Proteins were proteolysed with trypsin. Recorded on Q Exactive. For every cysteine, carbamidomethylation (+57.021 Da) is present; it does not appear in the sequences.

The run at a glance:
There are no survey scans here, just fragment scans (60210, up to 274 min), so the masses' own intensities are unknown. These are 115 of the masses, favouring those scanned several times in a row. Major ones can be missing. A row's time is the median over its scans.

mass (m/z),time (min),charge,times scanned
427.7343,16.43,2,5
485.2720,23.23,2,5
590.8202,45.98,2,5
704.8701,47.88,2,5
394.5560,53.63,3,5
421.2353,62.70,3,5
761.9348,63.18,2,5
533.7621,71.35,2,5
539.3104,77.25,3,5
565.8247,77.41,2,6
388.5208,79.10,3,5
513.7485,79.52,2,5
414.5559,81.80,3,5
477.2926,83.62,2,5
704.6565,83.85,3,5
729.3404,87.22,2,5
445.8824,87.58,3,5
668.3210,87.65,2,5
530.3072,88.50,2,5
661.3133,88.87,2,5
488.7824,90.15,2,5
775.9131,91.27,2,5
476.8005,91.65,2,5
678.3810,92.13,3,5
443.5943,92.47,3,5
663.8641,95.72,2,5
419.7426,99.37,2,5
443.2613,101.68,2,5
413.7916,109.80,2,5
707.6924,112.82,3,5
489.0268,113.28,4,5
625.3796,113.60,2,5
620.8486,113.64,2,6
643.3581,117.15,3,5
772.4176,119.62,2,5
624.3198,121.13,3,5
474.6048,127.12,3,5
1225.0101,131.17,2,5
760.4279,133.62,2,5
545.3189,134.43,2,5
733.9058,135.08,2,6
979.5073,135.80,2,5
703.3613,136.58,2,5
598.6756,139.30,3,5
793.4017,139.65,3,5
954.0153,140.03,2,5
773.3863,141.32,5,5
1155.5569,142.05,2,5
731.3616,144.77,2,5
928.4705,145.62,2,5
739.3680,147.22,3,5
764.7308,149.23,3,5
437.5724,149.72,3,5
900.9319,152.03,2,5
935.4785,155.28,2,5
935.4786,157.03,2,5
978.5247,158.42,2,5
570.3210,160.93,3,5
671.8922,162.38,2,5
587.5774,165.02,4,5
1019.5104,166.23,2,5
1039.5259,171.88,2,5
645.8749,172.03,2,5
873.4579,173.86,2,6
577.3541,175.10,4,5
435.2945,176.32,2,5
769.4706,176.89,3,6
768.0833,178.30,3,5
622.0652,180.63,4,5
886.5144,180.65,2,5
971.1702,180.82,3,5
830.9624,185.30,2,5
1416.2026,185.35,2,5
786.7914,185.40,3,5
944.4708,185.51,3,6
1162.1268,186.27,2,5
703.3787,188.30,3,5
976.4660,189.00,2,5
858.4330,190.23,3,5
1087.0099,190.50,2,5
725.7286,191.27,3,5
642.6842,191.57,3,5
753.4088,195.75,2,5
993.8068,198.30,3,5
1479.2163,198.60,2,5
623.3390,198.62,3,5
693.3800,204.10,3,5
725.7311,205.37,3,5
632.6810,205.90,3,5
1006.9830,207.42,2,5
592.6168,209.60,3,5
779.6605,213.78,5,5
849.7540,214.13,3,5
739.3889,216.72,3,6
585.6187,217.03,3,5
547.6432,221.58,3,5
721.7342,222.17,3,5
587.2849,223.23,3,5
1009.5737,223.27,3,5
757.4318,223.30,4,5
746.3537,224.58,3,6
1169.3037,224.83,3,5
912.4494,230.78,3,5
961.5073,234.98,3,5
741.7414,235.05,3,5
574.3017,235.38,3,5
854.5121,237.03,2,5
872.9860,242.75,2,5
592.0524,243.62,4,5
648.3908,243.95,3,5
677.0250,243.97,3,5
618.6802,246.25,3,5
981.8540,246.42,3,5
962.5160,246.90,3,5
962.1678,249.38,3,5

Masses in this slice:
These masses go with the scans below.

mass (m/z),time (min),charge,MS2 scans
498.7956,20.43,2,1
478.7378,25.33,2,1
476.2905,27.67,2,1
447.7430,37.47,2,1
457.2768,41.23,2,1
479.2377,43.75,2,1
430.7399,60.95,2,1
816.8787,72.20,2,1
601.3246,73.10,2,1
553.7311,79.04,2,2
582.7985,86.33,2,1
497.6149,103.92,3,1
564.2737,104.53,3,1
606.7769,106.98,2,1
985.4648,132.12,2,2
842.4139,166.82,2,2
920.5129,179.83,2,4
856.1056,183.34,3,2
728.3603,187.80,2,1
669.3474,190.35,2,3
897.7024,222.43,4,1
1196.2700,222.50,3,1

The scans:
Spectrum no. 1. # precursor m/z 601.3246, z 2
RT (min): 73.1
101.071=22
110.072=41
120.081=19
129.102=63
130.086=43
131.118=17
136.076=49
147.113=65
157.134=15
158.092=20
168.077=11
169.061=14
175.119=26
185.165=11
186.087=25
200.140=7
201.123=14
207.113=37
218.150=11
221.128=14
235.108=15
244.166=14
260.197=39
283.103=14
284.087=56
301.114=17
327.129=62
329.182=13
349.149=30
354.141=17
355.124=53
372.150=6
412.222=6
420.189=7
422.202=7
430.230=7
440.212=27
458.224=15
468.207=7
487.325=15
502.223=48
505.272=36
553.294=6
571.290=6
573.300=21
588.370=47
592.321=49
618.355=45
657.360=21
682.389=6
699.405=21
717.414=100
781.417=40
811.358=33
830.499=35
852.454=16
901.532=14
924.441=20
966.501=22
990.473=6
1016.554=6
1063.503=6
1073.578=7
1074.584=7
Peptide: QGDAIETGGIIK
Est. probability: 0.99
Assigned peaks: 101.071 a1+; 129.102 y1-H2O+; 130.086 y1-NH3+; 147.113 y1+; 158.092 a2+; 168.077 b2-H2O+; 169.061 b2-NH3+; 186.087 b2+; 260.197 y2+; 283.103 b3-H2O+; 284.087 b3-NH3+; 301.114 b3+; 329.182 TGGI internal; 354.141 b4-H2O+; 355.124 b4-NH3+; 372.150 b4+; 468.207 b5-NH3+; 487.325 y5+; 588.370 y6+; 592.321 precursor-H2O++; 699.405 y7-H2O+; 717.414 y7+; 811.358 b9-H2O+; 830.499 y8+; 901.532 y9+; 924.441 b10-H2O+; 1016.554 y10+; 1073.578 y11+; 1074.584 y11+ isotope

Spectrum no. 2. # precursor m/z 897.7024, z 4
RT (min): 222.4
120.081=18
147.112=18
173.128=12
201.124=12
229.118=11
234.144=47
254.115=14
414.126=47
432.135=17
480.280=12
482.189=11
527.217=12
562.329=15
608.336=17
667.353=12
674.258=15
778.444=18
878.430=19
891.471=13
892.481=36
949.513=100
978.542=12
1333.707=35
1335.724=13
Peptide: DDNSLEVDFGALDLSTPHLTLPSSIGNGLQFVSK selected as M+1
Est. probability: 0.90
Assigned peaks: 120.081 Imm-F; 147.112 y1+; 173.128 SL-CO internal; 201.124 SL internal; 229.118 EV internal; 234.144 y2+; 414.126 b4-H2O+; 432.135 b4+; 480.280 y4+; 608.336 y5+; 667.353 y13++; 674.258 b6+; 778.444 y7+; 892.481 y8+; 949.513 y9+; 1333.707 y13+

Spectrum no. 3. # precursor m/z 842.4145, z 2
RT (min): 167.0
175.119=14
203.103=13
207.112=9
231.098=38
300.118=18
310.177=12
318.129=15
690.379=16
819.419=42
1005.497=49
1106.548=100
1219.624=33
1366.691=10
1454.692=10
Peptide: TESFLTWESLESVR
Est. probability: 0.99
Assigned peaks: 175.119 y1+; 203.103 a2+; 231.098 b2+; 300.118 b3-H2O+; 318.129 b3+; 690.379 y6+; 819.419 y7+; 1005.497 y8+; 1106.548 y9+; 1219.624 y10+; 1366.691 y11+

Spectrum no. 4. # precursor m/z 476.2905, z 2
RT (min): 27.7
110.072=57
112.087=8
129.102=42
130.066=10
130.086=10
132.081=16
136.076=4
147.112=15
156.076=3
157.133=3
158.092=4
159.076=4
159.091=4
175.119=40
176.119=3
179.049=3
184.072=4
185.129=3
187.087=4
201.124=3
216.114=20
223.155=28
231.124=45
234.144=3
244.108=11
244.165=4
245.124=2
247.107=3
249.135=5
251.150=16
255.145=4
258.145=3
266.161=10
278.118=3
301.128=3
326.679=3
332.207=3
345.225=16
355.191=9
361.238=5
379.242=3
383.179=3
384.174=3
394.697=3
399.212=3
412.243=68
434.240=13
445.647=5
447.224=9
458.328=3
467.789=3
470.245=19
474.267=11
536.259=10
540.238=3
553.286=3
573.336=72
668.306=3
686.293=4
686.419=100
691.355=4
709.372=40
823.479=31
Peptide: KHIVEGLR
Est. probability: 0.99
Assigned peaks: 110.072 Imm-H; 112.087 Imm-R-NH3; 158.092 y1-NH3+; 175.119 y1+; 223.155 HI-CO internal; 249.135 b2-NH3+; 251.150 HI internal; 266.161 b2+; 345.225 y3+; 361.238 b3-H2O+; 379.242 b3+; 412.243 y7++; 474.267 y4+; 573.336 y5+; 686.419 y6+; 823.479 y7+

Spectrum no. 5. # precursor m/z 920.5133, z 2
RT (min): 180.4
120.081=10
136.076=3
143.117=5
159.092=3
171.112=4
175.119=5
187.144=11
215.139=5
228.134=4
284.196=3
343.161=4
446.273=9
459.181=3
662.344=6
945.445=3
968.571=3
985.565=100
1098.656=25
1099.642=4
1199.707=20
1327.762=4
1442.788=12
Peptide: GLLNDQTLPLLTDSALR
Est. probability: 0.99
Assigned peaks: 143.117 a2+; 171.112 b2+; 175.119 y1+; 187.144 TL-CO internal; 215.139 TL internal; 228.134 LN internal; 284.196 b3+; 343.161 LND internal; 446.273 y4+; 459.181 NDQT internal; 662.344 y6+; 985.565 y9+; 1098.656 y10+; 1199.707 y11+; 1327.762 y12+; 1442.788 y13+

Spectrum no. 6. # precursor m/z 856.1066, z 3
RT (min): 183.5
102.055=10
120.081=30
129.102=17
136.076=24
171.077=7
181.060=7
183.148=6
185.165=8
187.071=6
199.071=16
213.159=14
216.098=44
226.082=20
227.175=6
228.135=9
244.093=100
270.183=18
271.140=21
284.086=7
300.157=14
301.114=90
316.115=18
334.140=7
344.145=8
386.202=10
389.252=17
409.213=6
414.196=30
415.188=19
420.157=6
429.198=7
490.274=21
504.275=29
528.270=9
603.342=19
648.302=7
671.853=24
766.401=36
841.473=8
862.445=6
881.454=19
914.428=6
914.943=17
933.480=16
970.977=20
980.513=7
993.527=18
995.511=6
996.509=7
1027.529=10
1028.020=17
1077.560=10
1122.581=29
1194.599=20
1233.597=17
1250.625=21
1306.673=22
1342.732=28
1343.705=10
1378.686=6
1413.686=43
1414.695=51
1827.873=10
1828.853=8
Peptide: NEGLVLLADEVYQENIYVDNKK
Est. probability: 0.99
Assigned peaks: 102.055 Imm-E; 129.102 y1-H2O+; 136.076 Imm-Y; 185.165 LV-CO internal; 187.071 EG internal; 213.159 LV internal; 216.098 a2+; 226.082 b2-H2O+; 227.175 LL internal; 228.135 NI internal; 244.093 b2+; 284.086 b3-NH3+; 301.114 b3+; 344.145 DEV internal; 386.202 a4+; 389.252 y3+; 414.196 b4+; 429.198 LADE internal; 504.275 y4+; 603.342 y5+; 766.401 y6+; 914.428 y15++; 970.977 y16++; 993.527 y8+; 1027.529 y17++; 1122.581 y9+; 1233.597 y10-NH3+; 1250.625 y10+; 1413.686 y11+; 1414.695 y11+ isotope; 1827.873 y15+

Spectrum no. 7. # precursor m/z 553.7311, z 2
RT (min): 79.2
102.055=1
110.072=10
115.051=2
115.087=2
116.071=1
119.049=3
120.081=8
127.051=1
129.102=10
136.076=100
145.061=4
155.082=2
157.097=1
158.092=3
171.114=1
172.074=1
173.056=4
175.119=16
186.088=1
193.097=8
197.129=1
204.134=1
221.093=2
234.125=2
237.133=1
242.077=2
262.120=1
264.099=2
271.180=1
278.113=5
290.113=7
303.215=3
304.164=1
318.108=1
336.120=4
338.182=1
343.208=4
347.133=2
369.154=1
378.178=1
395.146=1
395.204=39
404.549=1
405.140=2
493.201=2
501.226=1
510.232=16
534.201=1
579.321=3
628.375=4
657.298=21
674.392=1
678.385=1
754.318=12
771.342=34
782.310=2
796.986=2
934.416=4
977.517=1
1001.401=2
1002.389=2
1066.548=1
Peptide: DGYNFDGYR
Est. probability: 0.99
Assigned peaks: 120.081 Imm-F; 136.076 Imm-Y; 145.061 a2+; 158.092 y1-NH3+; 173.056 b2+; 175.119 y1+; 193.097 GY-CO internal; 221.093 GY internal; 234.125 NF-CO internal; 262.120 NF internal; 278.113 YN internal; 318.108 b3-H2O+; 336.120 b3+; 338.182 y2+; 378.178 y3-NH3+; 395.204 y3+; 493.201 y4-NH3+; 510.232 y4+; 657.298 y5+; 754.318 y6-NH3+; 771.342 y6+

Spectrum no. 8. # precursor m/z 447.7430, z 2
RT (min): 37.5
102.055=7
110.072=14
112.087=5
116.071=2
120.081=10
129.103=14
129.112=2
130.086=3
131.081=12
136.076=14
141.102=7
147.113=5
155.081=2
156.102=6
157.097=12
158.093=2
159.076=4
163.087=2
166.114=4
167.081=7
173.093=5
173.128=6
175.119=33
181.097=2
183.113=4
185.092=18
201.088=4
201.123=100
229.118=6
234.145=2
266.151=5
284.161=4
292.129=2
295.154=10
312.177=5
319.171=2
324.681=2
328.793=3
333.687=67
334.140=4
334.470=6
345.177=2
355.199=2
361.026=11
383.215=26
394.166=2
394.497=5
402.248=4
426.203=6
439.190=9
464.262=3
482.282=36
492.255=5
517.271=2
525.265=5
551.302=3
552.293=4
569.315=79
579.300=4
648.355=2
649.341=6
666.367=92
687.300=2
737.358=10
Peptide: DIPSVAHR
Est. probability: 0.98
Assigned peaks: 110.072 Imm-H; 112.087 Imm-R-NH3; 129.112 Imm-R; 157.097 PS-CO internal; 158.093 y1-NH3+; 167.081 PS-H2O internal; 175.119 y1+; 185.092 PS internal; 201.123 a2+; 229.118 b2+; 266.151 PSV-H2O internal; 284.161 PSV internal; 295.154 y2-NH3+; 312.177 y2+; 324.681 y6-H2O++; 333.687 y6++; 355.199 PSVA internal; 383.215 y3+; 482.282 y4+; 492.255 PSVAH internal; 551.302 y5-H2O+; 552.293 y5-NH3+; 569.315 y5+; 648.355 y6-H2O+; 649.341 y6-NH3+; 666.367 y6+

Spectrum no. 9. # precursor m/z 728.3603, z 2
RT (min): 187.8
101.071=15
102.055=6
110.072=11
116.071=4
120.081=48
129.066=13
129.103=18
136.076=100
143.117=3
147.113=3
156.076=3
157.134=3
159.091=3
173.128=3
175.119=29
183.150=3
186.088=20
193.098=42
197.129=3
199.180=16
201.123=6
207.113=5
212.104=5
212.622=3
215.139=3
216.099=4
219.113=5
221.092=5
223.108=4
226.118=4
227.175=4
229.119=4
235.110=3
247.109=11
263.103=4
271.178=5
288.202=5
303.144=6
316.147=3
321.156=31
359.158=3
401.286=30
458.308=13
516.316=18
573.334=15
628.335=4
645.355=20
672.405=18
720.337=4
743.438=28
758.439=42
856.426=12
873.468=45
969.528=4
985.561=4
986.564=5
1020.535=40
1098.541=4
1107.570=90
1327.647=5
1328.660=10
Peptide: GAGYSFDLEDLLR
Est. probability: 0.99
Assigned peaks: 101.071 a2+; 102.055 Imm-E; 120.081 Imm-F; 129.066 b2+; 136.076 Imm-Y; 175.119 y1+; 186.088 b3+; 193.098 GY-CO internal; 201.123 DL-CO internal; 207.113 SF-CO internal; 221.092 GY internal; 229.119 DL internal; 235.110 SF internal; 263.103 FD internal; 271.178 y2-NH3+; 288.202 y2+; 401.286 y3+; 516.316 y4+; 628.335 y5-NH3+; 645.355 y5+; 758.439 y6+; 873.468 y7+; 1020.535 y8+; 1107.570 y9+; 1327.647 y11+
Probably co-isolated: ILSQDKEYFAELAVDAVLR, 3+, precursor 727.39. Ions: 227.175 b2+; 458.308 y4+; 573.334 y5+; 672.405 y6+; 743.438 y7+; 985.561 y9+

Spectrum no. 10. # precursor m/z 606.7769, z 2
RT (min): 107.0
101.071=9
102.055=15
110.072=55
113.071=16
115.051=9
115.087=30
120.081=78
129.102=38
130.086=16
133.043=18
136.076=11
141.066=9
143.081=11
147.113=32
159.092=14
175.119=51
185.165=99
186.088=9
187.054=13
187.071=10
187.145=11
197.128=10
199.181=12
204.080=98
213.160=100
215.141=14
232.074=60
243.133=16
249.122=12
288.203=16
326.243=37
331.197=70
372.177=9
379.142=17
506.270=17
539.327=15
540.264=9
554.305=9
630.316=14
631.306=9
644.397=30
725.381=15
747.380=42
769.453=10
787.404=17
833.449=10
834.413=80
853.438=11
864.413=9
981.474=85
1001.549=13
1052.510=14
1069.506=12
Peptide: CAFSGSWEIR
Est. probability: 0.99
Assigned peaks: 102.055 Imm-E; 120.081 Imm-F; 133.043 a1+; 159.092 Imm-W; 175.119 y1+; 204.080 a2+; 232.074 b2+; 288.203 y2+; 379.142 b3+; 747.380 y6+; 834.413 y7+; 981.474 y8+; 1052.510 y9+

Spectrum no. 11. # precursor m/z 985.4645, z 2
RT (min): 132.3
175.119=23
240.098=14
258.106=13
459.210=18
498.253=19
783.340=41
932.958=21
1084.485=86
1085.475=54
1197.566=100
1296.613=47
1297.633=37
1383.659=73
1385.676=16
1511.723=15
Peptide: TDIEQSVIVSDYAQMDR
Est. probability: 0.90
Assigned peaks: 175.119 y1+; 459.210 b4+; 783.340 y6+; 1084.485 y9+; 1197.566 y10+; 1296.613 y11+; 1383.659 y12+; 1511.723 y13+

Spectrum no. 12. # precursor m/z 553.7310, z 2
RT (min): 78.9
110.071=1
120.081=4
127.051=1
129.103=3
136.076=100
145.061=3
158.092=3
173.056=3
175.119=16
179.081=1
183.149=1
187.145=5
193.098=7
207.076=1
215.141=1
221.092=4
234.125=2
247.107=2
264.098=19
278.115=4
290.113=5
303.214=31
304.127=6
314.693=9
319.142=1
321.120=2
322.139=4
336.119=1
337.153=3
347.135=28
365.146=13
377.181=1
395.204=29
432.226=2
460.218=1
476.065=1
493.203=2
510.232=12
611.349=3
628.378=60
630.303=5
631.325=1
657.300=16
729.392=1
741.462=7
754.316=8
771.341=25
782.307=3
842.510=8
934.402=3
Same precursor as scan 7 and at about the same time. Recurring here: that scan's b2+, b3+, y1+, y3+, y4+, y5+ and y6+.
Peptide: DGYNFDGYR
Est. probability: 0.99
Assigned peaks: 120.081 Imm-F; 136.076 Imm-Y; 145.061 a2+; 158.092 y1-NH3+; 173.056 b2+; 175.119 y1+; 193.098 GY-CO internal; 221.092 GY internal; 247.107 y4-NH3++; 278.115 YN internal; 336.119 b3+; 395.204 y3+; 493.203 y4-NH3+; 510.232 y4+; 657.300 y5+; 754.316 y6-NH3+; 771.341 y6+; 934.402 y7+

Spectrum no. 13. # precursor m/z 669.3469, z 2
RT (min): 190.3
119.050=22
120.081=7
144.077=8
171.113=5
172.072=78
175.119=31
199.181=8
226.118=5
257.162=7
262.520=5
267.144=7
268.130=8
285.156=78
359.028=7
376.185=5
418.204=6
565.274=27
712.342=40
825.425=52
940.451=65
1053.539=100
Peptide: NGIIDLFFQDR
Est. probability: 0.99
Assigned peaks: 120.081 Imm-F; 144.077 a2+; 171.113 GI internal; 172.072 b2+; 175.119 y1+; 257.162 a3+; 267.144 b3-H2O+; 268.130 b3-NH3+; 285.156 b3+; 376.185 DLF internal; 418.204 y3+; 565.274 y4+; 712.342 y5+; 825.425 y6+; 940.451 y7+; 1053.539 y8+

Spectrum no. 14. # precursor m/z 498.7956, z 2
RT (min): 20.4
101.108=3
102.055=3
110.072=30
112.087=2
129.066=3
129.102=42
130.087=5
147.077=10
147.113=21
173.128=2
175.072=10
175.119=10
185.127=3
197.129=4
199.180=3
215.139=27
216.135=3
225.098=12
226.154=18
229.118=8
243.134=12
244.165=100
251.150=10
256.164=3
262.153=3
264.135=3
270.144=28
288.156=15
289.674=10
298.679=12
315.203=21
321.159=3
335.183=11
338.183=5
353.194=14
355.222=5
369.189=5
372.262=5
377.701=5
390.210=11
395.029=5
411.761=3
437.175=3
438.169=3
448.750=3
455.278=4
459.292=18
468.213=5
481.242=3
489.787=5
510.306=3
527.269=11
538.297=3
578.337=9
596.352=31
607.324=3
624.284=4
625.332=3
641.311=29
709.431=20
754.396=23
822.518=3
Peptide: SSLLHSKPK
Est. probability: 0.99
Assigned peaks: 101.108 Imm-K; 110.072 Imm-H; 129.102 y1-H2O+; 130.087 y1-NH3+; 147.077 a2+; 147.113 y1+; 175.072 b2+; 216.135 SK internal; 225.098 HS internal; 226.154 y2-H2O+; 244.165 y2+; 251.150 LH internal; 270.144 b3-H2O+; 288.156 b3+; 289.674 y5-H2O++; 298.679 y5++; 335.183 HSK-H2O internal; 338.183 LHS internal; 353.194 HSK internal; 355.222 y6++; 372.262 y3+; 411.761 y7++; 455.278 y8++; 459.292 y4+; 489.787 precursor-H2O++; 510.306 a5+; 538.297 b5+; 578.337 y5-H2O+; 596.352 y5+; 607.324 b6-H2O+; 625.332 b6+; 709.431 y6+; 822.518 y7+

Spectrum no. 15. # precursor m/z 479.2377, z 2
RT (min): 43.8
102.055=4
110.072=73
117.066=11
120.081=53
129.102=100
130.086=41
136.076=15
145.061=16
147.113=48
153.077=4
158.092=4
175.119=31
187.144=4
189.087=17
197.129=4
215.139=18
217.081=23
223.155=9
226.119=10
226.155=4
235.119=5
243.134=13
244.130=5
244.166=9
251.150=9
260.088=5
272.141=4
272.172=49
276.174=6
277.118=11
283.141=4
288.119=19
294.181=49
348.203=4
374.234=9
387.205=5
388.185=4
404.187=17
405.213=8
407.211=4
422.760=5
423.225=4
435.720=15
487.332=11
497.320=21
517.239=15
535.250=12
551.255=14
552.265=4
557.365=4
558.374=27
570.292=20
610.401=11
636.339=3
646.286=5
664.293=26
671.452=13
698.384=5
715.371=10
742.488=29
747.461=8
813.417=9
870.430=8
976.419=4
Peptide: SGDKFEFK
Est. probability: 0.99
Assigned peaks: 102.055 Imm-E; 117.066 a2+; 120.081 Imm-F; 129.102 y1-H2O+; 130.086 y1-NH3+; 145.061 b2+; 147.113 y1+; 260.088 b3+; 294.181 y2+; 388.185 b4+; 405.213 y3-H2O+; 407.211 y6++; 423.225 y3+; 435.720 y7++; 517.239 b5-H2O+; 535.250 b5+; 570.292 y4+; 646.286 b6-H2O+; 664.293 b6+; 698.384 y5+; 813.417 y6+; 870.430 y7+

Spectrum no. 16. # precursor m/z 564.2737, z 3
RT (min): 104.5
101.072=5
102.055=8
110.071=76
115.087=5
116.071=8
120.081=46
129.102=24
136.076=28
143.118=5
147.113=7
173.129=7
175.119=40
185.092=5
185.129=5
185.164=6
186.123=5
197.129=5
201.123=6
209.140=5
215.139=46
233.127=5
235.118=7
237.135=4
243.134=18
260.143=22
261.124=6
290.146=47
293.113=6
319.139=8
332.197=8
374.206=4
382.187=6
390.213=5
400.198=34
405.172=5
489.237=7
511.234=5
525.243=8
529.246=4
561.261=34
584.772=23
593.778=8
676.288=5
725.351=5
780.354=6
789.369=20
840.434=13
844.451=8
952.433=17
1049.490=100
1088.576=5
Peptide: LEYVHPYLDGVDDR
Est. probability: 0.99
Assigned peaks: 102.055 Imm-E; 110.071 Imm-H; 136.076 Imm-Y; 175.119 y1+; 209.140 VH-CO internal; 215.139 a2+; 233.127 PY-CO internal; 235.118 HP internal; 237.135 VH internal; 243.134 b2+; 261.124 PY internal; 290.146 y2+; 293.113 EY internal; 374.206 PYL internal; 400.198 YVH internal; 405.172 y3+; 489.237 PYLD internal; 525.243 y9++; 561.261 y5+; 584.772 y10-H2O++; 593.778 y10++; 676.288 y6+; 780.354 y13-H2O++; 789.369 y7+; 952.433 y8+; 1049.490 y9+

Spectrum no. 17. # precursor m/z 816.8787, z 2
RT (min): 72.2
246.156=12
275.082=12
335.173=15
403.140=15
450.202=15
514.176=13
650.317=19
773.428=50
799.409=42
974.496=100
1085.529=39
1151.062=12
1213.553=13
Peptide: GGCGAQQPNITVDGMK
Est. probability: 0.90
Assigned peaks: 275.082 b3+; 335.173 y3+; 403.140 b5+; 450.202 y4+; 514.176 b6-NH3+; 650.317 y6+; 974.496 y9+; 1085.529 y10-NH3+

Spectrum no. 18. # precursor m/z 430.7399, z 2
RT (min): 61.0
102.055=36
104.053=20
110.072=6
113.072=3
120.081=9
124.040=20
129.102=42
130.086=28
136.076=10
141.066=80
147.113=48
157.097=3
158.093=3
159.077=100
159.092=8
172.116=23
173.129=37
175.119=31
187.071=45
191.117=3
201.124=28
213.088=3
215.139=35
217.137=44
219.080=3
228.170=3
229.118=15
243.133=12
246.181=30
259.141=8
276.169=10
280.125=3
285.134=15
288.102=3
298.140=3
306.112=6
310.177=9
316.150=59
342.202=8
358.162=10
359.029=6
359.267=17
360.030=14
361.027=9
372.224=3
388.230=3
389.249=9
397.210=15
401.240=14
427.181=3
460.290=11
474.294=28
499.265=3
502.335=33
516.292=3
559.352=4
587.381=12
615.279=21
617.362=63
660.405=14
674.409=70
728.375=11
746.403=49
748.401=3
Peptide: GESLDLVK
Est. probability: 0.90
Other candidates: GESLDIVK (prob. 0.05)
Assigned peaks for the first candidate: 102.055 Imm-E; 129.102 y1-H2O+; 130.086 y1-NH3+; 147.113 y1+; 159.077 a2+; 187.071 b2+; 228.170 y2-H2O+; 246.181 y2+; 298.140 SLD-H2O internal; 316.150 SLD internal; 342.202 LDL internal; 359.267 y3+; 474.294 y4+; 587.381 y5+; 674.409 y6+

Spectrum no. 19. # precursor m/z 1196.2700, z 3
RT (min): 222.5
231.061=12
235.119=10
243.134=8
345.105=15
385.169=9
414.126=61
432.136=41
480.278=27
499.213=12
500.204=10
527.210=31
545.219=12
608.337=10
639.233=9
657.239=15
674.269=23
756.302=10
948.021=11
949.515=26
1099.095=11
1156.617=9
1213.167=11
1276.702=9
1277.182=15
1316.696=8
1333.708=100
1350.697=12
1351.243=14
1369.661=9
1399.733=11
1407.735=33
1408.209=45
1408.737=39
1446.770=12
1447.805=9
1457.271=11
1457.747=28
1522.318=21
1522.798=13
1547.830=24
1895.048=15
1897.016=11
Peptide: DDNSLEVDFGALDLSTPHLTLPSSIGNGLQFVSK
Est. probability: 0.90
Assigned peaks: 231.061 b2+; 235.119 PH internal; 243.134 LE internal; 345.105 b3+; 414.126 b4-H2O+; 432.136 b4+; 480.278 y4+; 527.210 b5-H2O+; 545.219 b5+; 608.337 y5+; 657.239 b6-NH3+; 674.269 b6+; 756.302 b7-NH3+; 948.021 y18++; 949.515 y9+; 1276.702 y25++; 1316.696 y13-NH3+; 1333.708 y13+; 1407.735 y27++; 1446.770 y14+; 1457.271 y28++; 1547.830 y15+; 1895.048 y18+

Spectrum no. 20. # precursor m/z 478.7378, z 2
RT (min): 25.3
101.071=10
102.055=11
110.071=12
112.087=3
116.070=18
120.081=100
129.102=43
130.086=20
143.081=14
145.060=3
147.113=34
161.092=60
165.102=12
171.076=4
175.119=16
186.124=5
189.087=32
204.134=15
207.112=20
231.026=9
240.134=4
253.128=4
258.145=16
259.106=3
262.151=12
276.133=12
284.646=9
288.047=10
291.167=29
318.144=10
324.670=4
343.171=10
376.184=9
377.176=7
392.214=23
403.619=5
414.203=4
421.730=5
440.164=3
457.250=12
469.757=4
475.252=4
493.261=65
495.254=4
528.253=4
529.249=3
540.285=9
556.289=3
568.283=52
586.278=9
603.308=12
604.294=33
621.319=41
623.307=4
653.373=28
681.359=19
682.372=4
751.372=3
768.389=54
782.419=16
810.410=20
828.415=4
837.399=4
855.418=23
Peptide: TSFQTTSGK
Est. probability: 0.99
Assigned peaks: 101.071 Imm-Q; 120.081 Imm-F; 129.102 y1-H2O+; 130.086 y1-NH3+; 145.060 SG internal; 147.113 y1+; 161.092 a2+; 171.076 b2-H2O+; 186.124 y2-H2O+; 189.087 b2+; 204.134 y2+; 276.133 FQ internal; 291.167 y3+; 318.144 b3-H2O+; 376.184 y7-NH3++; 392.214 y4+; 475.252 y5-H2O+; 493.261 y5+; 603.308 y6-H2O+; 604.294 y6-NH3+; 621.319 y6+; 768.389 y7+; 855.418 y8+

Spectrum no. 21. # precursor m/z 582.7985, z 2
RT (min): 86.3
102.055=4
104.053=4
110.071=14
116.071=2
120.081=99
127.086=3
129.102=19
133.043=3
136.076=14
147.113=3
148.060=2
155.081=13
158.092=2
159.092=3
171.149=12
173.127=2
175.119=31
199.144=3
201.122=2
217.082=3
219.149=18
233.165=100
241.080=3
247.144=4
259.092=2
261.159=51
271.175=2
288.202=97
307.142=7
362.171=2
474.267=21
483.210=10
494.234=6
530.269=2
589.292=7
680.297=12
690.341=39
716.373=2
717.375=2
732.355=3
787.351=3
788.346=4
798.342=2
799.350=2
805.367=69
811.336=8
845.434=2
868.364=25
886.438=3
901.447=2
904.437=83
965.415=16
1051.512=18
Peptide: IFVDTDADIR
Est. probability: 0.99
Assigned peaks: 120.081 Imm-F; 158.092 y1-NH3+; 175.119 y1+; 217.082 DT internal; 219.149 FV-CO internal; 233.165 a2+; 247.144 FV internal; 261.159 b2+; 271.175 y2-NH3+; 288.202 y2+; 362.171 FVD internal; 474.267 y4+; 589.292 y5+; 690.341 y6+; 787.351 y7-H2O+; 788.346 y7-NH3+; 805.367 y7+; 904.437 y8+; 1051.512 y9+

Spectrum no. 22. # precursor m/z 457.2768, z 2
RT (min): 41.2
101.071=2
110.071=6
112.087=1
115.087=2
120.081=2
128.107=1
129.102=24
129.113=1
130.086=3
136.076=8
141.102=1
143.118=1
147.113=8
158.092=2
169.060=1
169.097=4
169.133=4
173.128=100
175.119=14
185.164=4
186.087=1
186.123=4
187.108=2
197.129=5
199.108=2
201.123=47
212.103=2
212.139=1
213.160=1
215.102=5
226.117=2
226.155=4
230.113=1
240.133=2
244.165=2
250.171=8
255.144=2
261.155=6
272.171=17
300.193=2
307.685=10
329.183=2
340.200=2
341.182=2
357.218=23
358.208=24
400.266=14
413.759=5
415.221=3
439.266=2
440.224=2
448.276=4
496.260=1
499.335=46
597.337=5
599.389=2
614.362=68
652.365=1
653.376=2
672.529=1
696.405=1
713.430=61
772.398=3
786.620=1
Peptide: SLVDVKPR
Est. probability: 0.99
Assigned peaks: 112.087 Imm-R-NH3; 129.113 Imm-R; 158.092 y1-NH3+; 173.128 a2+; 175.119 y1+; 185.164 LV-CO internal; 187.108 VD-CO internal; 201.123 b2+; 213.160 LV internal; 215.102 VD internal; 226.155 KP internal; 250.171 y4++; 255.144 y2-NH3+; 272.171 y2+; 300.193 b3+; 307.685 y5++; 357.218 y6++; 400.266 y3+; 413.759 y7++; 415.221 b4+; 448.276 precursor-H2O++; 499.335 y4+; 597.337 y5-NH3+; 614.362 y5+; 696.405 y6-NH3+; 713.430 y6+

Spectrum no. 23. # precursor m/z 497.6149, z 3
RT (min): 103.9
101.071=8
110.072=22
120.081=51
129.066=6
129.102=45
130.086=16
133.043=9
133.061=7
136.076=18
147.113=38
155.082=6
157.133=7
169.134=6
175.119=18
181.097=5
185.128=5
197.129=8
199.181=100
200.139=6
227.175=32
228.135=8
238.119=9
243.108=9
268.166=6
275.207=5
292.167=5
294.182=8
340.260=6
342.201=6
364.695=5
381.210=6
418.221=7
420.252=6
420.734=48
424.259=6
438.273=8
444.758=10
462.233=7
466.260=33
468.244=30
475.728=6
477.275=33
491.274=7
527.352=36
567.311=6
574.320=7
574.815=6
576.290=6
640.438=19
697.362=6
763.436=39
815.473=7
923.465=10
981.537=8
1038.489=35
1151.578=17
Peptide: IILLDCPVEYKK
Est. probability: 0.99
Assigned peaks: 129.102 y1-H2O+; 130.086 y1-NH3+; 133.043 Imm-C(cam); 136.076 Imm-Y; 147.113 y1+; 199.181 a2+; 227.175 b2+; 275.207 y2+; 340.260 b3+; 342.201 LLD internal; 438.273 y3+; 462.233 y7++; 567.311 y4+; 576.290 y9++; 763.436 y6+; 923.465 y7+; 1038.489 y8+; 1151.578 y9+

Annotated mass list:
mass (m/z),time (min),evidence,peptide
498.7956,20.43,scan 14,SSLLHSKPK
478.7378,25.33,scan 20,TSFQTTSGK
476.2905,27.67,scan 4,KHIVEGLR
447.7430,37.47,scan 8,DIPSVAHR
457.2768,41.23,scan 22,SLVDVKPR
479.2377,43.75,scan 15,SGDKFEFK
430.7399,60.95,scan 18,GESLDLVK
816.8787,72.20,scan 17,GGCGAQQPNITVDGMK
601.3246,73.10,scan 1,QGDAIETGGIIK
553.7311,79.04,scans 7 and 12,DGYNFDGYR
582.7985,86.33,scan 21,IFVDTDADIR
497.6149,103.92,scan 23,IILLDCPVEYKK
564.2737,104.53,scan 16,LEYVHPYLDGVDDR
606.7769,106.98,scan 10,CAFSGSWEIR
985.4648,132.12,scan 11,TDIEQSVIVSDYAQMDR
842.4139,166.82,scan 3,TESFLTWESLESVR
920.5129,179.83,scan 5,GLLNDQTLPLLTDSALR
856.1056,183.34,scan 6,NEGLVLLADEVYQENIYVDNKK
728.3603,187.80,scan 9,GAGYSFDLEDLLR
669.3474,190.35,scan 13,NGIIDLFFQDR
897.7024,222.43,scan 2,DDNSLEVDFGALDLSTPHLTLPSSIGNGLQFVSK selected as M+1
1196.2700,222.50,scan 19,DDNSLEVDFGALDLSTPHLTLPSSIGNGLQFVSK